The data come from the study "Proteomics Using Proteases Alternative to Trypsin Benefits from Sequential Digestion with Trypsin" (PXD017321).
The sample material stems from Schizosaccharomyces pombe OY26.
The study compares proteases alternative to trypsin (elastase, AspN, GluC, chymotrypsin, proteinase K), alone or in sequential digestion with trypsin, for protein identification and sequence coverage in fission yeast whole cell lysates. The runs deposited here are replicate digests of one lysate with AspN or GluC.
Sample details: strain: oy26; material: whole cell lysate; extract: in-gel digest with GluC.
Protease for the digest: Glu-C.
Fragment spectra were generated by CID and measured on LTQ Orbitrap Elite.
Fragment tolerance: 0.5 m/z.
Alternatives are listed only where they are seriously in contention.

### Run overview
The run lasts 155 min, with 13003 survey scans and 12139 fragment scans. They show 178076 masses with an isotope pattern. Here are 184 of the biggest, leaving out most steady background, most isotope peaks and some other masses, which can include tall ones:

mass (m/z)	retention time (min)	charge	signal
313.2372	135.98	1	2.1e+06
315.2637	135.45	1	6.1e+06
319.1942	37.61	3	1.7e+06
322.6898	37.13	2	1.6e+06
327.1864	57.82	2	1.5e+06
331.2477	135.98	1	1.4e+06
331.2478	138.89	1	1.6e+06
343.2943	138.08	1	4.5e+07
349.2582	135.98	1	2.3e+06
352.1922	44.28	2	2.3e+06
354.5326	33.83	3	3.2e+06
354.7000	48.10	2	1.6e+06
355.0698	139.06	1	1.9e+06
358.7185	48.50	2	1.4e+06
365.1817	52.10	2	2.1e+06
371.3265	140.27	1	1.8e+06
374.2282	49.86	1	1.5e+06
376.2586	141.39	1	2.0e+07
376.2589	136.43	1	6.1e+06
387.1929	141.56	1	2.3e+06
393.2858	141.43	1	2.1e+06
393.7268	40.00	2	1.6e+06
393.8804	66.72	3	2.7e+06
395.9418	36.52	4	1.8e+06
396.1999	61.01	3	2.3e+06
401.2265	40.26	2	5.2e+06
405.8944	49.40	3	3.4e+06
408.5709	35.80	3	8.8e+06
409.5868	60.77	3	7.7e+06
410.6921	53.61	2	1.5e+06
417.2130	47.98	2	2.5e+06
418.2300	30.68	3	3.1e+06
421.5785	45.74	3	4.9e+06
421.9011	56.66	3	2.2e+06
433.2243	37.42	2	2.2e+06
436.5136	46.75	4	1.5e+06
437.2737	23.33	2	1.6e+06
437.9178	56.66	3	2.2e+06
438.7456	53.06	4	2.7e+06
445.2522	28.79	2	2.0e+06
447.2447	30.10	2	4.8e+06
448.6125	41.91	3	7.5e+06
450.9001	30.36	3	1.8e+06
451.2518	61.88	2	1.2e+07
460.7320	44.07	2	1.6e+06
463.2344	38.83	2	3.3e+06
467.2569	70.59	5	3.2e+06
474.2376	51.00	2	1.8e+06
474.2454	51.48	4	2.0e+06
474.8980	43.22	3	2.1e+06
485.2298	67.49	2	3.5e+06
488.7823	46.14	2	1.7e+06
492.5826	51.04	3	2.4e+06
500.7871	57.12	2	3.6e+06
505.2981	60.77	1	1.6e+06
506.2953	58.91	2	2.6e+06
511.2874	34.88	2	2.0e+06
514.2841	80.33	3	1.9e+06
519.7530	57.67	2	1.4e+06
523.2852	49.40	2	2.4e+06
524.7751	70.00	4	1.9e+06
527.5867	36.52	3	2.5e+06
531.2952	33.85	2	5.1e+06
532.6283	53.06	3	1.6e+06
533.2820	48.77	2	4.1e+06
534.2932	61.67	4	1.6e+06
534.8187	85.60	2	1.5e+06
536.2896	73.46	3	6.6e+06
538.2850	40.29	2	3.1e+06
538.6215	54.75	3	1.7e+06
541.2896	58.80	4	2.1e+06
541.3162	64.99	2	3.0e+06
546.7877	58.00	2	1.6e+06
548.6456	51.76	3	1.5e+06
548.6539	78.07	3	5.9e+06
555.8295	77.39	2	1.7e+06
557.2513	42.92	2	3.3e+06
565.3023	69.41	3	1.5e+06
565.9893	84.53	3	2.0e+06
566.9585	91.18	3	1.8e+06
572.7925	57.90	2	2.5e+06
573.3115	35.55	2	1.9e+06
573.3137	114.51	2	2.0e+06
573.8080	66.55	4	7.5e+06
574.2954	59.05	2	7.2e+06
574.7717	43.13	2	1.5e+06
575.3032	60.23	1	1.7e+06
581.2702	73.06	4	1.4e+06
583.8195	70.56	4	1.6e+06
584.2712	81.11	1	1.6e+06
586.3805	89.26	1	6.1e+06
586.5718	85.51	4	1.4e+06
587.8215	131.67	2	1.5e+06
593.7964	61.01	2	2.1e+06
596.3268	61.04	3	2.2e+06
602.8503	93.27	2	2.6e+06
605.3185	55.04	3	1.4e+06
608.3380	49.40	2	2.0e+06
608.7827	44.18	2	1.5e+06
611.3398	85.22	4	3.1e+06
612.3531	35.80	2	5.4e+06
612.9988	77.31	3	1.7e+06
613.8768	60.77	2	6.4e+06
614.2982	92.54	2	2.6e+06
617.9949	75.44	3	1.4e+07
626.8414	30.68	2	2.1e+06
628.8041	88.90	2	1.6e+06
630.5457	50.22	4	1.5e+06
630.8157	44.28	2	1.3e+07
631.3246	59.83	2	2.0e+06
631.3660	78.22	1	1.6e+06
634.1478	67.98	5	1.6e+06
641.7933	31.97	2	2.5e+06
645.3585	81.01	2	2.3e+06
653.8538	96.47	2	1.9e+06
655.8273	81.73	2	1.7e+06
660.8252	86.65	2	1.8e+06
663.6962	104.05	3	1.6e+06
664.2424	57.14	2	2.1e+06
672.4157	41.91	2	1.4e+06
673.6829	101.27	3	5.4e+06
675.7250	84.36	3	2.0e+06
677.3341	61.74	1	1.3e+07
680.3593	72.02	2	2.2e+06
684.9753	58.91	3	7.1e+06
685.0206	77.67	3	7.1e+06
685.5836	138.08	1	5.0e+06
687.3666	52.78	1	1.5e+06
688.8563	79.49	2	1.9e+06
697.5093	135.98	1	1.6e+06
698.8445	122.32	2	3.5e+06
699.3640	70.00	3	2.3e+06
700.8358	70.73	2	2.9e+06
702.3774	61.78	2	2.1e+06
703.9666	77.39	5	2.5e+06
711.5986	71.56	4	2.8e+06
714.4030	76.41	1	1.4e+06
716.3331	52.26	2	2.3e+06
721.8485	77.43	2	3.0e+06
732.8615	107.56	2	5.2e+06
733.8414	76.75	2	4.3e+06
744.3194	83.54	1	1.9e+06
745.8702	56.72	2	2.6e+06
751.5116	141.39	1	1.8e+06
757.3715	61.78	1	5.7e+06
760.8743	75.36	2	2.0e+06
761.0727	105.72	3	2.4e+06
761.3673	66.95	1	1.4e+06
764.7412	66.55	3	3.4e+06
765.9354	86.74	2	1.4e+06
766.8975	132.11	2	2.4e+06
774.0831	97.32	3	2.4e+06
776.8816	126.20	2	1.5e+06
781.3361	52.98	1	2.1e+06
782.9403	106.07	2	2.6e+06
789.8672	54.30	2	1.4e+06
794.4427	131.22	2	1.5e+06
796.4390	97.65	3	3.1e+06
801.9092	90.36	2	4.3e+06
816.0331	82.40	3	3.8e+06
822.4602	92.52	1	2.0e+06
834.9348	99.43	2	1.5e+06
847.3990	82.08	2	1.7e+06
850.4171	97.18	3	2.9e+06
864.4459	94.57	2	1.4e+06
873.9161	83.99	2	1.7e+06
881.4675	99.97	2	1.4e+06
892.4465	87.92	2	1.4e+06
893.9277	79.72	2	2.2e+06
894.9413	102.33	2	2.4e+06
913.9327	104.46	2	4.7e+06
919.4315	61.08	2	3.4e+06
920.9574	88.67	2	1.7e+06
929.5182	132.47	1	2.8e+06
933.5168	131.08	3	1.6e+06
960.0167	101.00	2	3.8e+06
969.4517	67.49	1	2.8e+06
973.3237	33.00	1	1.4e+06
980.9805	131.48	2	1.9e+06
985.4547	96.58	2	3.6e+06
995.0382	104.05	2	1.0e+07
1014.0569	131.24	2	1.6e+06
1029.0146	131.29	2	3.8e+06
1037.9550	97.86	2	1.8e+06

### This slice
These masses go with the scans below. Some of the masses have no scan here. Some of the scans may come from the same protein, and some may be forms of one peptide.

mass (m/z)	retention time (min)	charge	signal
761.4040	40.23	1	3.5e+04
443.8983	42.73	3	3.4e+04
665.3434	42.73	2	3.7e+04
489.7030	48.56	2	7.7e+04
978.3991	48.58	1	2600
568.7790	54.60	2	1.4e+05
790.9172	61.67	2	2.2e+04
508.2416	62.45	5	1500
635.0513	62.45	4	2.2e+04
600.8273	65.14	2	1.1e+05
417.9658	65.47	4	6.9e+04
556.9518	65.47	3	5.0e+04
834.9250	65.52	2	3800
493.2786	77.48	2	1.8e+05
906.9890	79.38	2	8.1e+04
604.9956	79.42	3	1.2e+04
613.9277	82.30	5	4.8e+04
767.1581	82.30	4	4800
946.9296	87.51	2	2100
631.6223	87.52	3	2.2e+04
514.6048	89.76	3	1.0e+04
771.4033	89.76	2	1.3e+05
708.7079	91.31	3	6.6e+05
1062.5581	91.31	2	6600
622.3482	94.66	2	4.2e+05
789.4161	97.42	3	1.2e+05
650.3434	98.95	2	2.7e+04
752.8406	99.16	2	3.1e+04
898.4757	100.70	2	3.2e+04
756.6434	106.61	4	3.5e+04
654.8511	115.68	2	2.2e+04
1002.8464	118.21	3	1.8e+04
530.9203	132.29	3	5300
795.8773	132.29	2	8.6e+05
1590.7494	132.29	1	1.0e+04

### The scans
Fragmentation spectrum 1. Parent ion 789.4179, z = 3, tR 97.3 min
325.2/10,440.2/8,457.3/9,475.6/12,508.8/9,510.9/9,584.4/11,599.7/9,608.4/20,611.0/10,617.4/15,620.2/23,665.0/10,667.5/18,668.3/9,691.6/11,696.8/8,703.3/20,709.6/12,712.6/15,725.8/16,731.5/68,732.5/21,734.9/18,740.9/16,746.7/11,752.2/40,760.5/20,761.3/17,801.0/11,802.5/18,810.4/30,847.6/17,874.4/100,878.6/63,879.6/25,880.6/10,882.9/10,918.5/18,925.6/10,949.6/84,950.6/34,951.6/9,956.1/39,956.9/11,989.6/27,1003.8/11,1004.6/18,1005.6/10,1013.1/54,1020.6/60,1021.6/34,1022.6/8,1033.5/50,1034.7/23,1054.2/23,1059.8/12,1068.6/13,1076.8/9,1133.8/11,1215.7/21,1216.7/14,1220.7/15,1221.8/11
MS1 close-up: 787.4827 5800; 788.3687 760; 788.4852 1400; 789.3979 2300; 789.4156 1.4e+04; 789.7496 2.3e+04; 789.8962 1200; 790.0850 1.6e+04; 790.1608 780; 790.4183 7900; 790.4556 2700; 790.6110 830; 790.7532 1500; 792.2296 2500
Candidate sequences: {"(ac)-ATQNYKVADISLAAFGRKELE": "firm"}
Explained peaks: y6 731.5; y7 878.6; y8 949.6; y9 1020.6; y9(2+) 510.9; y10 1133.8; y11 1220.7; y11(2+) 611.0; y12(2+) 667.5; y14(2+) 760.5; y15(2+) 810.4; y16(2+) 874.4; y19(2+) 1076.8; b4 457.3; b5 620.2; b8 918.5; b9 1033.5; b13(2+) 709.6; b3-H2O 325.2; b11-H2O 1215.7; b11-H2O(2+) 608.4; b12-H2O(2+) 665.0; b11(2+) or b17(3+) 617.4; y20(3+) or y14-NH3(2+) 752.2; y6+i 732.5; y7+i 879.6; y8+i 950.6; y9+i 1021.6; b9+i 1034.7; b11-H2O+i 1216.7; y11+i 1221.8

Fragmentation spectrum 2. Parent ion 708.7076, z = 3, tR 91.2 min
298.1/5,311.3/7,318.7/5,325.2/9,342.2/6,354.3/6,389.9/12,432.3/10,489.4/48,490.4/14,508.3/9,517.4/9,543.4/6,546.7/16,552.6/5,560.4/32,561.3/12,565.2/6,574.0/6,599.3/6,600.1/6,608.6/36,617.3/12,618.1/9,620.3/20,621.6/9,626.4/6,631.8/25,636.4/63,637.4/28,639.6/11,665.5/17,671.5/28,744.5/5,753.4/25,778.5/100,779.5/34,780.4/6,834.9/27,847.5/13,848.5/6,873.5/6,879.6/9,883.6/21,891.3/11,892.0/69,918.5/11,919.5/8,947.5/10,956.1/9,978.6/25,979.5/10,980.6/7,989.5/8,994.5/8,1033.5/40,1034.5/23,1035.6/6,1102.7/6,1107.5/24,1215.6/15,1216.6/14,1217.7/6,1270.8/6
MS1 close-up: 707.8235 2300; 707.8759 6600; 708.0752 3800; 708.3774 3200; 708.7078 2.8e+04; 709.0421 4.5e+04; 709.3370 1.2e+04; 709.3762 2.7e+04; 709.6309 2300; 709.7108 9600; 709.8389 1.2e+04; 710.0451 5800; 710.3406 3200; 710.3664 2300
Compared with scan 1, this peptide measures about 242.13 Da lighter. The peaks in common include that scan's b5, b8 and b9. Moved by the same mass, divided by the ion's charge: scan 1's y6 to 489.4 (y4 here), y7 to 636.4 (y5 here), y9 to 778.5 (y7 here), y9(2+) to 389.9 (y7(2+) here), y11 to 978.6 (y9 here).
Candidate sequences: {"(ac)-ATQNYKVADISLAAFGRKE": "firm"}
Explained peaks: y3 432.3; y4 489.4; y5 636.4; y5(2+) 318.7; y6(2+) 354.3; y7 778.5; y7(2+) 389.9; y9 978.6; y10(2+) 546.7; y12(2+) 639.6; y14(2+) 753.4; y15(2+) 834.9; y18(3+) 671.5; b5 620.3; b7 847.5; b8 918.5; b9 1033.5; b9(2+) 517.4; b10(2+) 574.0; y8-H2O 873.5; b3-H2O 325.2; b9-H2O(2+) 508.3; b11-H2O(2+) 608.6; b11(2+) or b17(3+) 617.3; y4+i 490.4; y5+i 637.4; y7+i 779.5; b7+i 848.5; b8+i 919.5; y9+i 979.5; b9+i 1034.5

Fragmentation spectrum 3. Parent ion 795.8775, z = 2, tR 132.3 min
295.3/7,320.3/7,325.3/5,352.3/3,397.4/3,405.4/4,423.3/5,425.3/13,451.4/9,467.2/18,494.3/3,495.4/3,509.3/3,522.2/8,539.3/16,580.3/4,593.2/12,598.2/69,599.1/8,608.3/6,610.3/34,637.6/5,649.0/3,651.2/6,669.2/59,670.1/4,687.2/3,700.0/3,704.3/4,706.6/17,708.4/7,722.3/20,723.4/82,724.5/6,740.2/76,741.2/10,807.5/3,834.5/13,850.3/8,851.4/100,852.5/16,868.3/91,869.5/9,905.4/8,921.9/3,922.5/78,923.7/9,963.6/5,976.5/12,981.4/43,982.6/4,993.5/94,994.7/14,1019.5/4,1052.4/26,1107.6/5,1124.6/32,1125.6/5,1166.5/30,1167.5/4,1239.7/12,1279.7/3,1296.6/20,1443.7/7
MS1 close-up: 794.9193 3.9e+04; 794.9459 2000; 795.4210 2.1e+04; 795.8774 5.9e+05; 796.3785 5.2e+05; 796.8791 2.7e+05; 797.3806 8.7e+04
Candidate sequences: {"VDPINALQAAMDGFE": "firm"}
Explained peaks: y3 352.3; y4 467.2; y5 598.2; y6 669.2; y7 740.2; y8 868.3; y9 981.4; y10 1052.4; y11 1166.5; b4 425.3; b5 539.3; b6 610.3; b7 723.4; b8 851.4; b9 922.5; b10 993.5; b11 1124.6; b12 1239.7; b13 1296.6; b14 1443.7; y5-H2O 580.3; y6-H2O 651.2; y7-H2O 722.3; y8-H2O 850.3; b5-NH3 522.2; b6-NH3 593.2; b8-NH3 834.5; b9-NH3 905.4; b10-NH3 976.5; b11-NH3 1107.6; y5+i 599.1; y6+i 670.1; b7+i 724.5; y7+i 741.2; b8+i 852.5; b11+i 1125.6; y11+i 1167.5

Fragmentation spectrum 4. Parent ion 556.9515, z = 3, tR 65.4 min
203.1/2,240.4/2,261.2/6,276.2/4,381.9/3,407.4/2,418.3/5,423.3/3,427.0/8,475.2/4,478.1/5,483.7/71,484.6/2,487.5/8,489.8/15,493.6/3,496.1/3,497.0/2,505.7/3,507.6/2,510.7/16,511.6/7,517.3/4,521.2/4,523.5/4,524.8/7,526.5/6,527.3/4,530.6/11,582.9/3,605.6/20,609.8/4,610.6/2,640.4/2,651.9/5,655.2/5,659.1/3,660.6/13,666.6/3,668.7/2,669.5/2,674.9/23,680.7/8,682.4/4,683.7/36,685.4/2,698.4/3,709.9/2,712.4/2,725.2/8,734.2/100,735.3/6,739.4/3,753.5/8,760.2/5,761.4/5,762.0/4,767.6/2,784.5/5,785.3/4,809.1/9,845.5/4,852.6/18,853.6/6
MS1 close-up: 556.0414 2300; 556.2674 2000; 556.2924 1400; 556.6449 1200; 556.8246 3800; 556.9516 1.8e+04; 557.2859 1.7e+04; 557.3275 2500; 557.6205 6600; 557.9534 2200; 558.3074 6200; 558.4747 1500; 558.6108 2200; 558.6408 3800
Candidate sequences: {"TTTGVHNLYKMFKE": "firm"}
Explained peaks: y5 682.4; y6 845.5; y9(2+) 605.6; y11(2+) 683.7; y12(2+) 734.2; y12(3+) 489.8; b2 203.1; y12-H2O(3+) 483.7

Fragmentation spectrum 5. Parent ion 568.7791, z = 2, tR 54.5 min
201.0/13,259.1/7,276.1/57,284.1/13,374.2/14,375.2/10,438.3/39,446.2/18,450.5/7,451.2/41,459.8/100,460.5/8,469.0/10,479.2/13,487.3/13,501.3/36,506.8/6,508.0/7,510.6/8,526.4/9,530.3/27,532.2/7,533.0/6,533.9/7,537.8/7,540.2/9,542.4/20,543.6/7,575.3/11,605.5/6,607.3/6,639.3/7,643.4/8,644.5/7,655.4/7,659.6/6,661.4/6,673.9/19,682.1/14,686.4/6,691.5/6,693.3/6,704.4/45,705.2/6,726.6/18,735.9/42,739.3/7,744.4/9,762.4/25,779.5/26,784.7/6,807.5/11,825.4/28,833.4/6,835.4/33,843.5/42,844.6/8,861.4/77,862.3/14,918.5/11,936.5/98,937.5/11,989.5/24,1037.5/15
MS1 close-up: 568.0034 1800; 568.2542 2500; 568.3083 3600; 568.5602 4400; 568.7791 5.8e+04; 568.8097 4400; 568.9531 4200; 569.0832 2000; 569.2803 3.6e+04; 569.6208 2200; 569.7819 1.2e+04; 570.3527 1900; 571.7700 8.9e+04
Candidate sequences: {"VTTMEEAVKE": "firm"}
Explained peaks: y2 276.1; y3 375.2; y4 446.2; y5 575.3; y6 704.4; y7 835.4; y8 936.5; y8(2+) 469.0; y9 1037.5; b2 201.0; b6 691.5; b7 762.4; b8 861.4; b9 989.5; y2-NH3 259.1; y6-H2O 686.4; y8-H2O 918.5; b3-H2O 284.1; b7-H2O 744.4; b8-H2O 843.5; a8 833.4; y6+i 705.2; b8-H2O+i 844.6; b8+i 862.3; y8+i 937.5

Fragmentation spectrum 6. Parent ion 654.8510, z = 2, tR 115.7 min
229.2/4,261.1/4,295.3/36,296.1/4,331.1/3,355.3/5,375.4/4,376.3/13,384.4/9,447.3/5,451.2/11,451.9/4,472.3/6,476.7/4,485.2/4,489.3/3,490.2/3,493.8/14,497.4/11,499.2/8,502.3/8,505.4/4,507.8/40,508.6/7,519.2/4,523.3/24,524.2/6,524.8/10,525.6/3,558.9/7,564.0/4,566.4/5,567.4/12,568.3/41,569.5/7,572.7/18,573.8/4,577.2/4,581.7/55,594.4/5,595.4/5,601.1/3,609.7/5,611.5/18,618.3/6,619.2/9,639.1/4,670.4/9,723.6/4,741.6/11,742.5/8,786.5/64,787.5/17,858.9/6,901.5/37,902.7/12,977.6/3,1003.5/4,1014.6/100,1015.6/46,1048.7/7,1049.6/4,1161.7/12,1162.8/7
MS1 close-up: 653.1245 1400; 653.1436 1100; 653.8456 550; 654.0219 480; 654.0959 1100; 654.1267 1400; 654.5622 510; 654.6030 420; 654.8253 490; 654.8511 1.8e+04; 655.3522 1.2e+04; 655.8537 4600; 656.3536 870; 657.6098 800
Candidate sequences: {"NLRIAAFDLFE": "firm"}
Explained peaks: y2 295.3; y4 523.3; y5 670.4; y6 741.6; b3 384.4; b4 497.4; b5 568.3; b7 786.5; b8 901.5; b9 1014.6; b9(2+) 507.8; b10 1161.7; b10(2+) 581.7; y4-H2O 505.4; a6 611.5; y4+i 524.2; b7+i 787.5; b8+i 902.7; b9+i 1015.6; b10+i 1162.8

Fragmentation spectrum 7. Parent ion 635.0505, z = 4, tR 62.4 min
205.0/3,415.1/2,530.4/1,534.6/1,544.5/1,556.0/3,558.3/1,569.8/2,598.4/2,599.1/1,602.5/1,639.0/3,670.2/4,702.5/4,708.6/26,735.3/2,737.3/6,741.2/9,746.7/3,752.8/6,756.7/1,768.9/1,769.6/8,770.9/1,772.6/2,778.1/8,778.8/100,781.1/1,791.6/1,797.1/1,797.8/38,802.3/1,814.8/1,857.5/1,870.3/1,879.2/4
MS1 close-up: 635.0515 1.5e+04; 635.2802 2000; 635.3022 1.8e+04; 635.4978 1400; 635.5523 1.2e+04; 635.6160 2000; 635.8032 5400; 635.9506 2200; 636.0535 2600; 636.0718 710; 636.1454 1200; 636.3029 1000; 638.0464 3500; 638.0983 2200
Candidate sequences: {"ADKSRAKSEDGMPVKYDEDPLGE": "good"}
Explained peaks: y2 205.0; b12(2+) 639.0; b14(2+) 737.3; b18(3+) 670.2; b19(3+) 708.6; b22(3+) 797.8

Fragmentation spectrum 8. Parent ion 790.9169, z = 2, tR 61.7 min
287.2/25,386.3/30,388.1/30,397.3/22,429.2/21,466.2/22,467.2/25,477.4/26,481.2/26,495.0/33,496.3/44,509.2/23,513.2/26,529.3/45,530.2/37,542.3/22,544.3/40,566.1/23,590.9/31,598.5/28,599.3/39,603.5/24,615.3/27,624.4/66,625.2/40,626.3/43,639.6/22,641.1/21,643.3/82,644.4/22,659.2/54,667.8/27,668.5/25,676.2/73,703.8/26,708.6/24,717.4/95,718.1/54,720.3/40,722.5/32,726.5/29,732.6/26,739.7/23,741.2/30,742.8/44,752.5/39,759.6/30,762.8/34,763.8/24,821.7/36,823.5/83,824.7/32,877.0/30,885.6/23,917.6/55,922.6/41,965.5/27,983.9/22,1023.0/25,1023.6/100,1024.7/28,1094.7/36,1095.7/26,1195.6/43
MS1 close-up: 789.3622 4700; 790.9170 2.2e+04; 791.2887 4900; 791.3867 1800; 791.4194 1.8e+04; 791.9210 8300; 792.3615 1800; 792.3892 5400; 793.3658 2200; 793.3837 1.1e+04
Candidate sequences: none found

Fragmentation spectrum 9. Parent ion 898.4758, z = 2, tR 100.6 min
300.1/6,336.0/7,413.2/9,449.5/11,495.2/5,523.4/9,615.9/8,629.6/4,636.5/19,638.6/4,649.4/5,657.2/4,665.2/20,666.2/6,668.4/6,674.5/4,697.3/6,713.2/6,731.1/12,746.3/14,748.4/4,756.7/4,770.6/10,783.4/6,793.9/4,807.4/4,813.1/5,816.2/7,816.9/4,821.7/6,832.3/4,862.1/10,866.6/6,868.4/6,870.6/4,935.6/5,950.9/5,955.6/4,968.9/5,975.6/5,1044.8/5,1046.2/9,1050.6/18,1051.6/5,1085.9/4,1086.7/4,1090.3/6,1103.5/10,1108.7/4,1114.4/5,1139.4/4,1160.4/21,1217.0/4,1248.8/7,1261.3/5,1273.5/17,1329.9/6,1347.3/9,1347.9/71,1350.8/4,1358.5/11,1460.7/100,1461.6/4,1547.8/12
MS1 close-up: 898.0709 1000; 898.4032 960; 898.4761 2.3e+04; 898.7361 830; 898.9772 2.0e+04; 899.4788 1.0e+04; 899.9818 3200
Candidate sequences: {"(pyro)-QAKVILGQNDPTVISTE": "firm"}
Explained peaks: y3 336.0; y4 449.5; y6 649.4; y7 746.3; y9 975.6; y10 1103.5; y11 1160.4; y12 1273.5; y15(2+) 807.4; b5 523.4; b6 636.5; b9 935.6; b10 1050.6; b12 1248.8; b13 1347.9; b14 1460.7; b14(2+) 731.1; b15 1547.8; a5 495.2; b10+i 1051.6; b14+i 1461.6

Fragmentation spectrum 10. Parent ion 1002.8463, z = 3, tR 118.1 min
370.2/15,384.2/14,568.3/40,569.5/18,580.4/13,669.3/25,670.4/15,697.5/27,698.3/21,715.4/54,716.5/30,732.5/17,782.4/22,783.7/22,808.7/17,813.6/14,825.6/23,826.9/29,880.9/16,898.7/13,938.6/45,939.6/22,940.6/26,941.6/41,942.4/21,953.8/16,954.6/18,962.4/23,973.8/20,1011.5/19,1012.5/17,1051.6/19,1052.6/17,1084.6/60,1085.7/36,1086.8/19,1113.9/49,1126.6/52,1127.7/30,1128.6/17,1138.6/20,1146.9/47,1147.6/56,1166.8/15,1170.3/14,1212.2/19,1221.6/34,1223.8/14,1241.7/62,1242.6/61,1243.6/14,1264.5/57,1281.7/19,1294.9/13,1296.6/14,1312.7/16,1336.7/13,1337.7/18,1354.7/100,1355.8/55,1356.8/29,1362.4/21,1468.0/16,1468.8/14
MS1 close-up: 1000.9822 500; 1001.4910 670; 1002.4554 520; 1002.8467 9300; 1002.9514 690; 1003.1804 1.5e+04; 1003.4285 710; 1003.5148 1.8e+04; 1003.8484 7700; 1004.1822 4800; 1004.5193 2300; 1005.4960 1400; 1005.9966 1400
Candidate sequences: {"(pyro)-QQLKSFPSGKPLNMILDDGGDLTALVHE": "good"}
Explained peaks: y3 384.2; y6 669.3; y7 782.4; y9 954.6; y10 1011.5; y11 1126.6; y12 1241.7; y13 1354.7; y18(2+) 962.4; y21(3+) 732.5; y22(2+) 1146.9; b6 715.4; b10 1084.6; b12 1294.9; b15(2+) 826.9; b25(2+) 1312.7; y13-H2O 1336.7; b9-H2O 938.6; y5 or b5 568.3; b6-H2O or y20-H2O(3+) 697.5; b6+i 716.5; b9-H2O+i 939.6; b10+i 1085.7; y11+i 1127.7; y12+i 1242.6; y13+i 1355.8

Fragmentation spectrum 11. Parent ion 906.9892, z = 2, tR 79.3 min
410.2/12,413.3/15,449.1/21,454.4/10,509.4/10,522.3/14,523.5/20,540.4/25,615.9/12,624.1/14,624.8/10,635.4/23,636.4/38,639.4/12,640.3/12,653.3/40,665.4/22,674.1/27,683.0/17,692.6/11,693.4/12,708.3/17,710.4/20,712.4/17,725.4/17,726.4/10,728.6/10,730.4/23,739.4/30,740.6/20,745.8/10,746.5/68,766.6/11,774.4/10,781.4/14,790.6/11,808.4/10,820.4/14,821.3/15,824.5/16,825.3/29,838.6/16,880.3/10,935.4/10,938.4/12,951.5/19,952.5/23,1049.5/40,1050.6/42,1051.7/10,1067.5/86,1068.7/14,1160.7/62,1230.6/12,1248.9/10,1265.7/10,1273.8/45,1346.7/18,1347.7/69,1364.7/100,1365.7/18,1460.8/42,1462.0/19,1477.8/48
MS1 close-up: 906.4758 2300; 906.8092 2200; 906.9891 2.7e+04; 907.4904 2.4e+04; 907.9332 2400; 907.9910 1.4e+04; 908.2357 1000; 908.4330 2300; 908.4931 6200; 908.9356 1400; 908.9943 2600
Relative to scan 9, this peptide measures about 17.03 Da heavier. The peaks in common include that scan's y4, y7, y11 and y12. Shifted by that mass: that scan's b5 to 540.4, b6 to 653.3, b9 to 952.5, b10 to 1067.5, b12 to 1265.7.
Candidate sequences: {"QAKVILGQNDPTVISTE": "firm"}
Explained peaks: y4 449.1; y7 746.5; y11 1160.7; y12 1273.8; b5 540.4; b6 653.3; b7 710.4; b8 838.6; b9 952.5; b10 1067.5; b12 1265.7; b13 1364.7; b13(2+) 683.0; b14 1477.8; b14(2+) 739.4; b4-NH3 410.2; b5-H2O 522.3; b5-NH3 523.5; b6-H2O 635.4; b6-NH3 636.4; b7-H2O 692.6; b7-NH3 693.4; b8-H2O 820.4; b9-NH3 935.4; b10-H2O 1049.5; b10-NH3 1050.6; b13-H2O 1346.7; b13-NH3 1347.7; b14-NH3 1460.8; b10-NH3+i 1051.7; b10+i 1068.7; b13+i 1365.7

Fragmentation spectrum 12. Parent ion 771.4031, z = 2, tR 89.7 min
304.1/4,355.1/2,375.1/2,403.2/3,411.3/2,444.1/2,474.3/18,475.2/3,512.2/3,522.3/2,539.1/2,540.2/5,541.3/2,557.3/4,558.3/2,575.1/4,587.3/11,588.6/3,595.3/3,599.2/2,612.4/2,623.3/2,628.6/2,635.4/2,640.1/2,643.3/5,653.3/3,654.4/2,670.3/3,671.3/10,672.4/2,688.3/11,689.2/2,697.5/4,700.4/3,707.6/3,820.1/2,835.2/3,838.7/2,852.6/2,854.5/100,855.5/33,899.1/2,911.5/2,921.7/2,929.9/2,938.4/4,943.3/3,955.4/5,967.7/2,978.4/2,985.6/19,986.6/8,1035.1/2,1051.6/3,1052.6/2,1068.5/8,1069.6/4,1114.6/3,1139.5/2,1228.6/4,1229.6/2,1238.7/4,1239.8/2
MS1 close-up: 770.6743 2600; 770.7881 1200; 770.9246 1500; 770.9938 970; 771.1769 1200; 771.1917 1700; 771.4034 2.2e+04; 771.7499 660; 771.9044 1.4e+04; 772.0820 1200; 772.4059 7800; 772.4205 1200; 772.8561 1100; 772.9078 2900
Candidate sequences: {"IAENEMPGLIAVRE": "firm"}
Explained peaks: y2 304.1; y3 403.2; y4 474.3; y5 587.3; y6 700.4; y8 854.5; y9 985.6; y10 1114.6; y11 1228.6; b5 557.3; b6 688.3; b9 955.4; b10 1068.5; b11 1139.5; b12 1238.7; b4-NH3 411.3; b5-NH3 540.2; b6-H2O 670.3; b6-NH3 671.3; b9-NH3 938.4; y4+i 475.2; b5-NH3+i 541.3; b6-NH3+i 672.4; b6+i 689.2; y8+i 855.5; y9+i 986.6; b10+i 1069.6; y11+i 1229.6; b12+i 1239.8

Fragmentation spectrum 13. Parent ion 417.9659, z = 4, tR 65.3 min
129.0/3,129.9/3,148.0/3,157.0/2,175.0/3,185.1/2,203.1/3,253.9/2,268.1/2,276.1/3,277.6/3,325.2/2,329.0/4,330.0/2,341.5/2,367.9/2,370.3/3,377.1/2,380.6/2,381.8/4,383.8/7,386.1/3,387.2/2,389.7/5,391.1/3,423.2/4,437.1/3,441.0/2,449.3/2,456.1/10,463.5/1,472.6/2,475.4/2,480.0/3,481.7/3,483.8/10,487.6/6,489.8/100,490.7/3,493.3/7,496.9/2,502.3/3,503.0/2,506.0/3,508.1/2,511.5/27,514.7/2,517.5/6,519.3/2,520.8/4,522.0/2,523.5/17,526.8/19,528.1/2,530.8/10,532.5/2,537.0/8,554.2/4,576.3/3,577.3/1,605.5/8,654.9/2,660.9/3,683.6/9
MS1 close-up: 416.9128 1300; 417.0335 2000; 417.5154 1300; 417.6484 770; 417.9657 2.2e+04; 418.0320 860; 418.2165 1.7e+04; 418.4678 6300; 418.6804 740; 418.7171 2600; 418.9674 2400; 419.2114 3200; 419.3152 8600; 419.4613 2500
The same neutral mass as scan 4, in a different charge state and at about the same time. The peaks in common include that scan's b2, y9(2+), y11(2+) and y12(3+).
Candidate sequences: {"TTTGVHNLYKMFKE": "firm"}
Explained peaks: y1 148.0; y4 554.2; y9(2+) 605.5; y11(2+) 683.6; y11(3+) 456.1; y12(3+) 489.8; y13(3+) 523.5; b2 203.1; y12-H2O(3+) 483.8; a2 175.0

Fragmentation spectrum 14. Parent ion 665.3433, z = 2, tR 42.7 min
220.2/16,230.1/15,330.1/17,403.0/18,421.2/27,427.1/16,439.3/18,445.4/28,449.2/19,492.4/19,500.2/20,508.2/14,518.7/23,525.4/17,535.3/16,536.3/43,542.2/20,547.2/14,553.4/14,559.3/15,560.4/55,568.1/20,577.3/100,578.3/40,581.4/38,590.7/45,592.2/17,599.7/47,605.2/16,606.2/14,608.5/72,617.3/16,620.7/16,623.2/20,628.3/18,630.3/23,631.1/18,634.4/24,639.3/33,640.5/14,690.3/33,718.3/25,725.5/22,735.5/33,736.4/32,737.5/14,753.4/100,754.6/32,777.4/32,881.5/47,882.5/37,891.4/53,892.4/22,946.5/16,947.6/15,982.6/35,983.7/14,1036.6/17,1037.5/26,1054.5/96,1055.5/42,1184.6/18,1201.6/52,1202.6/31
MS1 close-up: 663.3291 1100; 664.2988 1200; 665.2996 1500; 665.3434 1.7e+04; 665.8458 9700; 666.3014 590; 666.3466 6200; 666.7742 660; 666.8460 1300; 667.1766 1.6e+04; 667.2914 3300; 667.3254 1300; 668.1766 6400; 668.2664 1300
Candidate sequences: {"KFYNSIKTQSN": "firm"}
Explained peaks: y2 220.2; y4 449.2; y5 577.3; y6 690.3; y7 777.4; y8 891.4; y9 1054.5; y10 1201.6; b3 439.3; b6 753.4; b7 881.5; b8 982.6; y3-H2O 330.1; y5-H2O 559.3; y9-NH3 1037.5; y10-NH3 1184.6; b3-H2O 421.2; b4-H2O 535.3; b4-NH3 536.3; b5-NH3 623.2; y5+i 578.3; y8+i 892.4; b8+i 983.7; y9+i 1055.5; y10+i 1202.6

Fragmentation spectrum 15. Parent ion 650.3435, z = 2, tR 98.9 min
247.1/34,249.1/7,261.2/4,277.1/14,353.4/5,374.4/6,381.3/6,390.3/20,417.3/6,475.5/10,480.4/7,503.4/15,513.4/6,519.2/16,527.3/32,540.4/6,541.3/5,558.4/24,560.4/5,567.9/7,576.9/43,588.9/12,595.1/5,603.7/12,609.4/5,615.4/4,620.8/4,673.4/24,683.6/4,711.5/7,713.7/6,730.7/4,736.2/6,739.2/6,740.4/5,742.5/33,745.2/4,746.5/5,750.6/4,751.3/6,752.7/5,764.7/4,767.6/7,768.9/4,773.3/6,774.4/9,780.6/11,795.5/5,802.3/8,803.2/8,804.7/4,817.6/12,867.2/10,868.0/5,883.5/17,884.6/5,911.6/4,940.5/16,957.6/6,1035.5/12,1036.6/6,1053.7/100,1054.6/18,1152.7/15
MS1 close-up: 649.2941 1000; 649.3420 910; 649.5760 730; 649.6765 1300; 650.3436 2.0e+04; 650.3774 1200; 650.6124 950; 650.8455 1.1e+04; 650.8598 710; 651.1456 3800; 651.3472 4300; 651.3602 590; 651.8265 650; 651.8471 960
Candidate sequences: {"IQTSQDPLGIVE": "firm"}
Explained peaks: y2 247.1; y4 417.3; y7 742.5; y9 957.6; b5 558.4; b6 673.4; b8 883.5; b9 940.5; b10 1053.7; b11 1152.7; y6-H2O 609.4; b5-H2O 540.4; b10-H2O 1035.5; b8+i 884.6; b10+i 1054.6

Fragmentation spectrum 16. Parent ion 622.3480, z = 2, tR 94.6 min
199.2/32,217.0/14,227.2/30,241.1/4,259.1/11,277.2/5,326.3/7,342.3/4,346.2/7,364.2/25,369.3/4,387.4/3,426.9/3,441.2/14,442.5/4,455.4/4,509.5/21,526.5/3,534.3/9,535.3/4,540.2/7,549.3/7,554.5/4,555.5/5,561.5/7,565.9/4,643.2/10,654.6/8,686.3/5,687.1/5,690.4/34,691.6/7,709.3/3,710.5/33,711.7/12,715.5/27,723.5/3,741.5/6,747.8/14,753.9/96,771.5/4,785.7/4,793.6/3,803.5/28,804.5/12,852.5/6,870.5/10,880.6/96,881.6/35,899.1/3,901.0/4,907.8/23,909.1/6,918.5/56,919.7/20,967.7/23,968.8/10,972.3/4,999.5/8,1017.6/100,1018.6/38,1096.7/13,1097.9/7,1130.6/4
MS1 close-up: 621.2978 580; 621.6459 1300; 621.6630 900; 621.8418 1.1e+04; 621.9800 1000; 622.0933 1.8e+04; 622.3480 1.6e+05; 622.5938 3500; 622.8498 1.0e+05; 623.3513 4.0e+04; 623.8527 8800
Candidate sequences: {"LLVDIRGISEE": "firm"}
Explained peaks: y2 277.2; y3 364.2; y5 534.3; y6 690.4; y7 803.5; y8 918.5; y9 1017.6; y9(2+) 509.5; y10 1130.6; y10(2+) 565.9; b2 227.2; b3 326.3; b4 441.2; b5 554.5; b6 710.5; b8 880.6; b9 967.7; b10 1096.7; y2-H2O 259.1; y3-H2O 346.2; y9-H2O 999.5; a2 199.2; y6+i 691.6; b6+i 711.7; y7+i 804.5; b8+i 881.6; b9+i 968.8; y9+i 1018.6; b10+i 1097.9

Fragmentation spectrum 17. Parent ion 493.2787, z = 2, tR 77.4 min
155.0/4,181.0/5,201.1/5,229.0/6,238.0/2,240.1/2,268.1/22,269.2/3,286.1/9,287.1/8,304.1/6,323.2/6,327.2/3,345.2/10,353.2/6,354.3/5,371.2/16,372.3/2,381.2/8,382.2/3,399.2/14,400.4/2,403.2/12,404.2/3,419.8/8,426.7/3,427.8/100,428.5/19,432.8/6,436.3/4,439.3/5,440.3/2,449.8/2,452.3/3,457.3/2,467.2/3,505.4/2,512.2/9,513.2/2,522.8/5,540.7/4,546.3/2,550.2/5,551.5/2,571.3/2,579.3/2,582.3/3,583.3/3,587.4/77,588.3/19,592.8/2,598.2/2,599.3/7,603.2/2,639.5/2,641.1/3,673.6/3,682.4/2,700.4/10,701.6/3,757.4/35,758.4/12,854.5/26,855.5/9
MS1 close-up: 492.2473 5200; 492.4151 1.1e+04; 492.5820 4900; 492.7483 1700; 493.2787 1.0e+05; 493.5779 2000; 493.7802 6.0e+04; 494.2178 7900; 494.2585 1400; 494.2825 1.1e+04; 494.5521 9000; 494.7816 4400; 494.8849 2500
Compared with scan 12, this peptide measures about 556.25 Da lighter. Recurring here: scan 12's y2, y3, y5, y6 and y8. Shifted by that mass: scan 12's b9 to 399.2 (b4 here), b10 to 512.2 (b5 here), b11 to 583.3 (b6 here).
Candidate sequences: {"MPGLIAVRE": "firm"}
Explained peaks: y2 304.1; y3 403.2; y5 587.4; y6 700.4; y7 757.4; y8 854.5; y8(2+) 427.8; b2 229.0; b3 286.1; b4 399.2; b5 512.2; b6 583.3; b8(2+) 419.8; y4-NH3 457.3; b3-H2O 268.1; b4-H2O 381.2; a2 201.1; a4 371.2; b4+i 400.4; y3+i 404.2; b5+i 513.2; y5+i 588.3; y6+i 701.6; y7+i 758.4; y8+i 855.5

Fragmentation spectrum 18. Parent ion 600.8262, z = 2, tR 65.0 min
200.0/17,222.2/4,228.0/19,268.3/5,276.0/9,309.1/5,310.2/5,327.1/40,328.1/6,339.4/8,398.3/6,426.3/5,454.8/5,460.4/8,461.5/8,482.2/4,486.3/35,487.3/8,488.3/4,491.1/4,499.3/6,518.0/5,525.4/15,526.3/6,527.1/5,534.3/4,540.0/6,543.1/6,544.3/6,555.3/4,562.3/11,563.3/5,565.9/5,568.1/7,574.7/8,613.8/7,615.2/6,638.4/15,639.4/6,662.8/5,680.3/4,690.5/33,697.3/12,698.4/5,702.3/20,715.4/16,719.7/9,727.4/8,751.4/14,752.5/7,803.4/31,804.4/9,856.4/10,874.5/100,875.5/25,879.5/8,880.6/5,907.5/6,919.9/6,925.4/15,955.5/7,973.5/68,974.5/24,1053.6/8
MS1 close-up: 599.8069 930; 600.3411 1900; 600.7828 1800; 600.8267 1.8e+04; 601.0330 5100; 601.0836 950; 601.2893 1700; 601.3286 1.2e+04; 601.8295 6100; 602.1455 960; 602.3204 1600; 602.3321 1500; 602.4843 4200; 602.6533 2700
Candidate sequences: {"NLVATSEPLKE": "firm"}
Explained peaks: y2 276.0; y4 486.3; y6 702.3; y7 803.4; y8 874.5; y9 973.5; b2 228.0; b3 327.1; b4 398.3; b5 499.3; b7 715.4; b9 925.4; b10 1053.6; y8-H2O 856.4; y9-H2O 955.5; b3-H2O 309.1; b5-NH3 482.2; b7-H2O 697.3; b9-H2O 907.5; a2 200.0; y4+i 487.3; y7+i 804.4; y8+i 875.5; y9+i 974.5

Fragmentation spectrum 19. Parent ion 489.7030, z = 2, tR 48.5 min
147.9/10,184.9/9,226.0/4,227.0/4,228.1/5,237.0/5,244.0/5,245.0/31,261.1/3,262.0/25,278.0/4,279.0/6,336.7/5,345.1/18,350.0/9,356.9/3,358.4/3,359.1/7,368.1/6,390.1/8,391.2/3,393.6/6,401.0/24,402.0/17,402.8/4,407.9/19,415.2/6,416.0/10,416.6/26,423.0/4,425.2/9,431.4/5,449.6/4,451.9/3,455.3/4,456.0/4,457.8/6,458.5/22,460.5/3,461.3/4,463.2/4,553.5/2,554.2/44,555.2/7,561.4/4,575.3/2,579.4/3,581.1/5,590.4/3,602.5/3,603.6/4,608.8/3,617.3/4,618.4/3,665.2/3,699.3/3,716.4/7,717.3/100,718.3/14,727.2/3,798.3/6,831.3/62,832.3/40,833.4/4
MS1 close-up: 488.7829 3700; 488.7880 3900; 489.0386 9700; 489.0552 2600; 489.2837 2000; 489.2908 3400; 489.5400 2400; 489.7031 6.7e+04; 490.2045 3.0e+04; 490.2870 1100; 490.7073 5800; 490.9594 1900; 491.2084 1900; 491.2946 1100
Candidate sequences: {"VHMDAYNE": "firm"}
Explained peaks: y1 147.9; y2 262.0; y3 425.2; b2 237.0; b3 368.1; b5 554.2; b6 717.3; b7 831.3; y2-H2O 244.0; y2-NH3 245.0; b6-H2O 699.3; b5+i 555.2; b6+i 718.3; b7+i 832.3

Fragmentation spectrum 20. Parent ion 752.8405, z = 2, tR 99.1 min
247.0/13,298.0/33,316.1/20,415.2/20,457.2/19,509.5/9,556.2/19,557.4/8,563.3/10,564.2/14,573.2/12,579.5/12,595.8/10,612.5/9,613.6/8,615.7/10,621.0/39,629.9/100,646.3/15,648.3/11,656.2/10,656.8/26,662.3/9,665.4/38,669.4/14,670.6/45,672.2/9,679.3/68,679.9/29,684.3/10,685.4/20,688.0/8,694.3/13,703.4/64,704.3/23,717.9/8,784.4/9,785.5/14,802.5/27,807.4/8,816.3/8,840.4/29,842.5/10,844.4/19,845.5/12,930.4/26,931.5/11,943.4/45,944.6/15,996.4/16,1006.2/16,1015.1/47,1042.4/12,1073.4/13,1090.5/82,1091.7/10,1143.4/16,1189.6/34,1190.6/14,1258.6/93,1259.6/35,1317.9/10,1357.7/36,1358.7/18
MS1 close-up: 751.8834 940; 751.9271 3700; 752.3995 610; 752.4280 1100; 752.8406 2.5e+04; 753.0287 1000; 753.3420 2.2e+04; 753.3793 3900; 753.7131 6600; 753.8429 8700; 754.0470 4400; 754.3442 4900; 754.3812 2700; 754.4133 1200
Candidate sequences: {"DSIVC(cam)NIGHFDVE": "firm"}
Explained peaks: y2 247.0; y5 646.3; y6 703.4; y7 816.3; y8 930.4; y9 1090.5; y10 1189.6; b3 316.1; b4 415.2; b7 802.5; b9 996.4; b10 1143.4; b11 1258.6; b11(2+) 629.9; b12 1357.7; b12(2+) 679.3; b6-NH3 672.2; b7-H2O 784.4; b7-NH3 785.5; b8-NH3 842.5; y6+i 704.3; y8+i 931.5; y9+i 1091.7; y10+i 1190.6; b11+i 1259.6; b12+i 1358.7

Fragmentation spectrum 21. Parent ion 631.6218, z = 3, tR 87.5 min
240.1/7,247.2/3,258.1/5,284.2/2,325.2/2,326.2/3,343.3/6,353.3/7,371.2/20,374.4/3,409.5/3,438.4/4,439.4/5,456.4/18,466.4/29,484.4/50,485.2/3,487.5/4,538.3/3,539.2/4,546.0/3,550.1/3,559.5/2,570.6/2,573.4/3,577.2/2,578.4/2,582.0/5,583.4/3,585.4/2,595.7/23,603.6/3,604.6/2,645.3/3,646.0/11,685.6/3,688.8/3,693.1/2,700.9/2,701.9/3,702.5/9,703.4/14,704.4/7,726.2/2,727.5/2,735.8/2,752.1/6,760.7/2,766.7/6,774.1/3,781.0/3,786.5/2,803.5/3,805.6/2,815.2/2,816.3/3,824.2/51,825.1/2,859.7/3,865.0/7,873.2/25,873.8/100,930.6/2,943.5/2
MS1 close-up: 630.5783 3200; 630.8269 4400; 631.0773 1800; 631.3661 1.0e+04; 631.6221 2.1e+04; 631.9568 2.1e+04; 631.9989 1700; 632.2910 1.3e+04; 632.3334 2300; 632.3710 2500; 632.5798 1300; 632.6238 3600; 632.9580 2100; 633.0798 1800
Compared with scan 20, the neutral mass is about 388.18 Da heavier. Recurring here: that scan's y2, y6, y7 and y8. Shifted by that mass, divided by the ion's charge: that scan's b4 to 803.5 (b7 here), b11(2+) to 824.2 (b14(2+) here), b12(2+) to 873.8 (b15(2+) here).
Candidate sequences: {"MKEDSIVC(cam)NIGHFDVE": "firm"}
Explained peaks: y2 247.2; y6 703.4; y7 816.3; y8 930.6; b7 803.5; b14(2+) 824.2; b15(2+) 873.8; b3-H2O 371.2; b10(2+) or y10(2+) 595.7

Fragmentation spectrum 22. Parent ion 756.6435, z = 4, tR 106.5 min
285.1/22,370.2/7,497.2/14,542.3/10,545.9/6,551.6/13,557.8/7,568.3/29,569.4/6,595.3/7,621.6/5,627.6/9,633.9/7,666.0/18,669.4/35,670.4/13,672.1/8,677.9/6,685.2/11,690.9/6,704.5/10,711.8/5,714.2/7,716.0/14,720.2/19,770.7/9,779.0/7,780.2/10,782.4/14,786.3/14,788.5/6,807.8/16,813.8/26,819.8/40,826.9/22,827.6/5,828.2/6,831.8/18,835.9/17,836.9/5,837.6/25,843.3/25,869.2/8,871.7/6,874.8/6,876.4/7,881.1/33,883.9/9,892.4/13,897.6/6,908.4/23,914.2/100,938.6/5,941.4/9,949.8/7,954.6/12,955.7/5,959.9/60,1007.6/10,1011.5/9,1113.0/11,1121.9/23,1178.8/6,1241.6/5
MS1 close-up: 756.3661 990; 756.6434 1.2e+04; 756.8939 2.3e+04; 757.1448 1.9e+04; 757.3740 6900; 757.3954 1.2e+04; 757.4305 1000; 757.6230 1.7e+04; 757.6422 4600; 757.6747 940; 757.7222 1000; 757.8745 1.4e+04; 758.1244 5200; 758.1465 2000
Compared with scan 10, the neutral mass is about 17.03 Da heavier. Shared peaks include scan 10's y6, y7, y9, y10 and y12.
Candidate sequences: {"QQLKSFPSGKPLNMILDDGGDLTALVHE": "firm"}
Explained peaks: y2 285.1; y4 497.2; y5 568.3; y6 669.4; y7 782.4; y8 897.6; y9 954.6; y10 1011.5; y12 1241.6; y13(2+) 677.9; b3 370.2; b14(2+) 779.0; b15(2+) 835.9; b16(2+) 892.4; b21(2+) 1121.9; b23(3+) 819.8; b25(3+) 881.1; b27(3+) or y27-H2O(3+) 959.9; b21-NH3(2+) or b21-H2O(2+) 1113.0; y5+i 569.4; y6+i 670.4; y9+i 955.7

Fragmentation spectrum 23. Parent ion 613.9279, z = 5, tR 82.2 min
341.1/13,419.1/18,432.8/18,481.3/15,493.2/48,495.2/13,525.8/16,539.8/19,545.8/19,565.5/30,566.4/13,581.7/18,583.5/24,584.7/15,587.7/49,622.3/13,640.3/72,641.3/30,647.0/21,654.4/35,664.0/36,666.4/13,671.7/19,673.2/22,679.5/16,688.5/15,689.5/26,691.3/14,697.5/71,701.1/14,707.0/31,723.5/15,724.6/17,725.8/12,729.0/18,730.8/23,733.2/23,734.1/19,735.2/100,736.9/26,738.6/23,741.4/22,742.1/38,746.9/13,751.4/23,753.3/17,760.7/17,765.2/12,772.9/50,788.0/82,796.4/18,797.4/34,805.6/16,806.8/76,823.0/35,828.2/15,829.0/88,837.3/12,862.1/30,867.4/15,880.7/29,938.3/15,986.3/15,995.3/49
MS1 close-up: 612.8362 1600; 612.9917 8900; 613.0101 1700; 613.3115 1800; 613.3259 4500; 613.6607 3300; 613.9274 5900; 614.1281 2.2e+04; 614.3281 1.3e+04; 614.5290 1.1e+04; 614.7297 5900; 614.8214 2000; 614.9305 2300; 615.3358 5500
Candidate sequences: {"NKLKVPAINVNDSVTKSKFDNLFGC(cam)KE": "firm"}
Explained peaks: y4 493.2; y5 640.3; y6 753.3; y7 867.4; y14(2+) 837.3; y15(2+) 880.7; y17(2+) 995.3; y17(3+) 664.0; b5 583.5; b7 751.4; b8(2+) 432.8; b13(2+) 697.5; b14(2+) 746.9; b15(2+) 797.4; y5-H2O 622.3; y9(2+) or b5-H2O 565.5; y5+i 641.3

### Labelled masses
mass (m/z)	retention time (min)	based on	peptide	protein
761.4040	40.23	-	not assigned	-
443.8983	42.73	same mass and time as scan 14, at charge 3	KFYNSIKTQSN	nat1
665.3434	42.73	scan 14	KFYNSIKTQSN	nat1
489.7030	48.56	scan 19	VHMDAYNE	erg26
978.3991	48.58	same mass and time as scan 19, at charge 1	VHMDAYNE	erg26
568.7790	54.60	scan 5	VTTMEEAVKE	pi047
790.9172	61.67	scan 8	not assigned	-
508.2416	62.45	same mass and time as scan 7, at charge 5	ADKSRAKSEDGMPVKYDEDPLGE	nat1
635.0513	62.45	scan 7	ADKSRAKSEDGMPVKYDEDPLGE	nat1
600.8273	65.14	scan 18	NLVATSEPLKE	nat1
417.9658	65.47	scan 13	TTTGVHNLYKMFKE	pi047
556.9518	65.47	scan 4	TTTGVHNLYKMFKE	pi047
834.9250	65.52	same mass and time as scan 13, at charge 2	TTTGVHNLYKMFKE	pi047
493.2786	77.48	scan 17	MPGLIAVRE	pi047
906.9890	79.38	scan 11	QAKVILGQNDPTVISTE	nat1
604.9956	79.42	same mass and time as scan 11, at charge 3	QAKVILGQNDPTVISTE	nat1
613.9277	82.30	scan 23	NKLKVPAINVNDSVTKSKFDNLFGC(cam)KE	pi047
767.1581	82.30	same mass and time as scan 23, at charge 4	NKLKVPAINVNDSVTKSKFDNLFGC(cam)KE	pi047
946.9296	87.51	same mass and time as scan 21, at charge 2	MKEDSIVC(cam)NIGHFDVE	pi047
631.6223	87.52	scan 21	MKEDSIVC(cam)NIGHFDVE	pi047
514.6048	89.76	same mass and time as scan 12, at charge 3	IAENEMPGLIAVRE	pi047
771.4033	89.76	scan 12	IAENEMPGLIAVRE	pi047
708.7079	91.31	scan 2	(ac)-ATQNYKVADISLAAFGRKE	pi047
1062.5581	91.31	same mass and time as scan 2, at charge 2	(ac)-ATQNYKVADISLAAFGRKE	pi047
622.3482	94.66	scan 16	LLVDIRGISEE	pi047
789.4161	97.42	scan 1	(ac)-ATQNYKVADISLAAFGRKELE	pi047
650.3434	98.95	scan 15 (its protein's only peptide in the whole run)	IQTSQDPLGIVE	SPCC320.08 (rests on one peptide)
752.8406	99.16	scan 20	DSIVC(cam)NIGHFDVE	pi047
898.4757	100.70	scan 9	(pyro)-QAKVILGQNDPTVISTE	nat1
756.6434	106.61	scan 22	QQLKSFPSGKPLNMILDDGGDLTALVHE	pi047
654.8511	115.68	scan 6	NLRIAAFDLFE	erg26
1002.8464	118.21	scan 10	(pyro)-QQLKSFPSGKPLNMILDDGGDLTALVHE	pi047
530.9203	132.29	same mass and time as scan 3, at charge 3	VDPINALQAAMDGFE	pi047
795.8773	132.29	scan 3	VDPINALQAAMDGFE	pi047
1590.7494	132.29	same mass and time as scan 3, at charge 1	VDPINALQAAMDGFE	pi047

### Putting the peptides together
- Scans 1, 2, 3, 4, 5, 10, 12, 13, 16, 17, 20, 21, 22 and 23: 12 peptides of Adenosylhomocysteinase (pi047, O13639). These scans cover residues 2-36, 115-142, 147-198, 245-269 and 291-306 of its 433 residues.
- Scans 6 and 19: 2 peptides of Sterol-4-alpha-carboxylate 3-dehydrogenase erg26, decarboxylating (erg26, O43050). These scans cover residues 27-37 and 139-146 of its 340 residues.
- Scans 7, 9, 11, 14 and 18: 4 peptides of N-terminal acetyltransferase A complex subunit nat1 (nat1, O74985). These scans cover residues 628-661 and 702-729 of its 729 residues.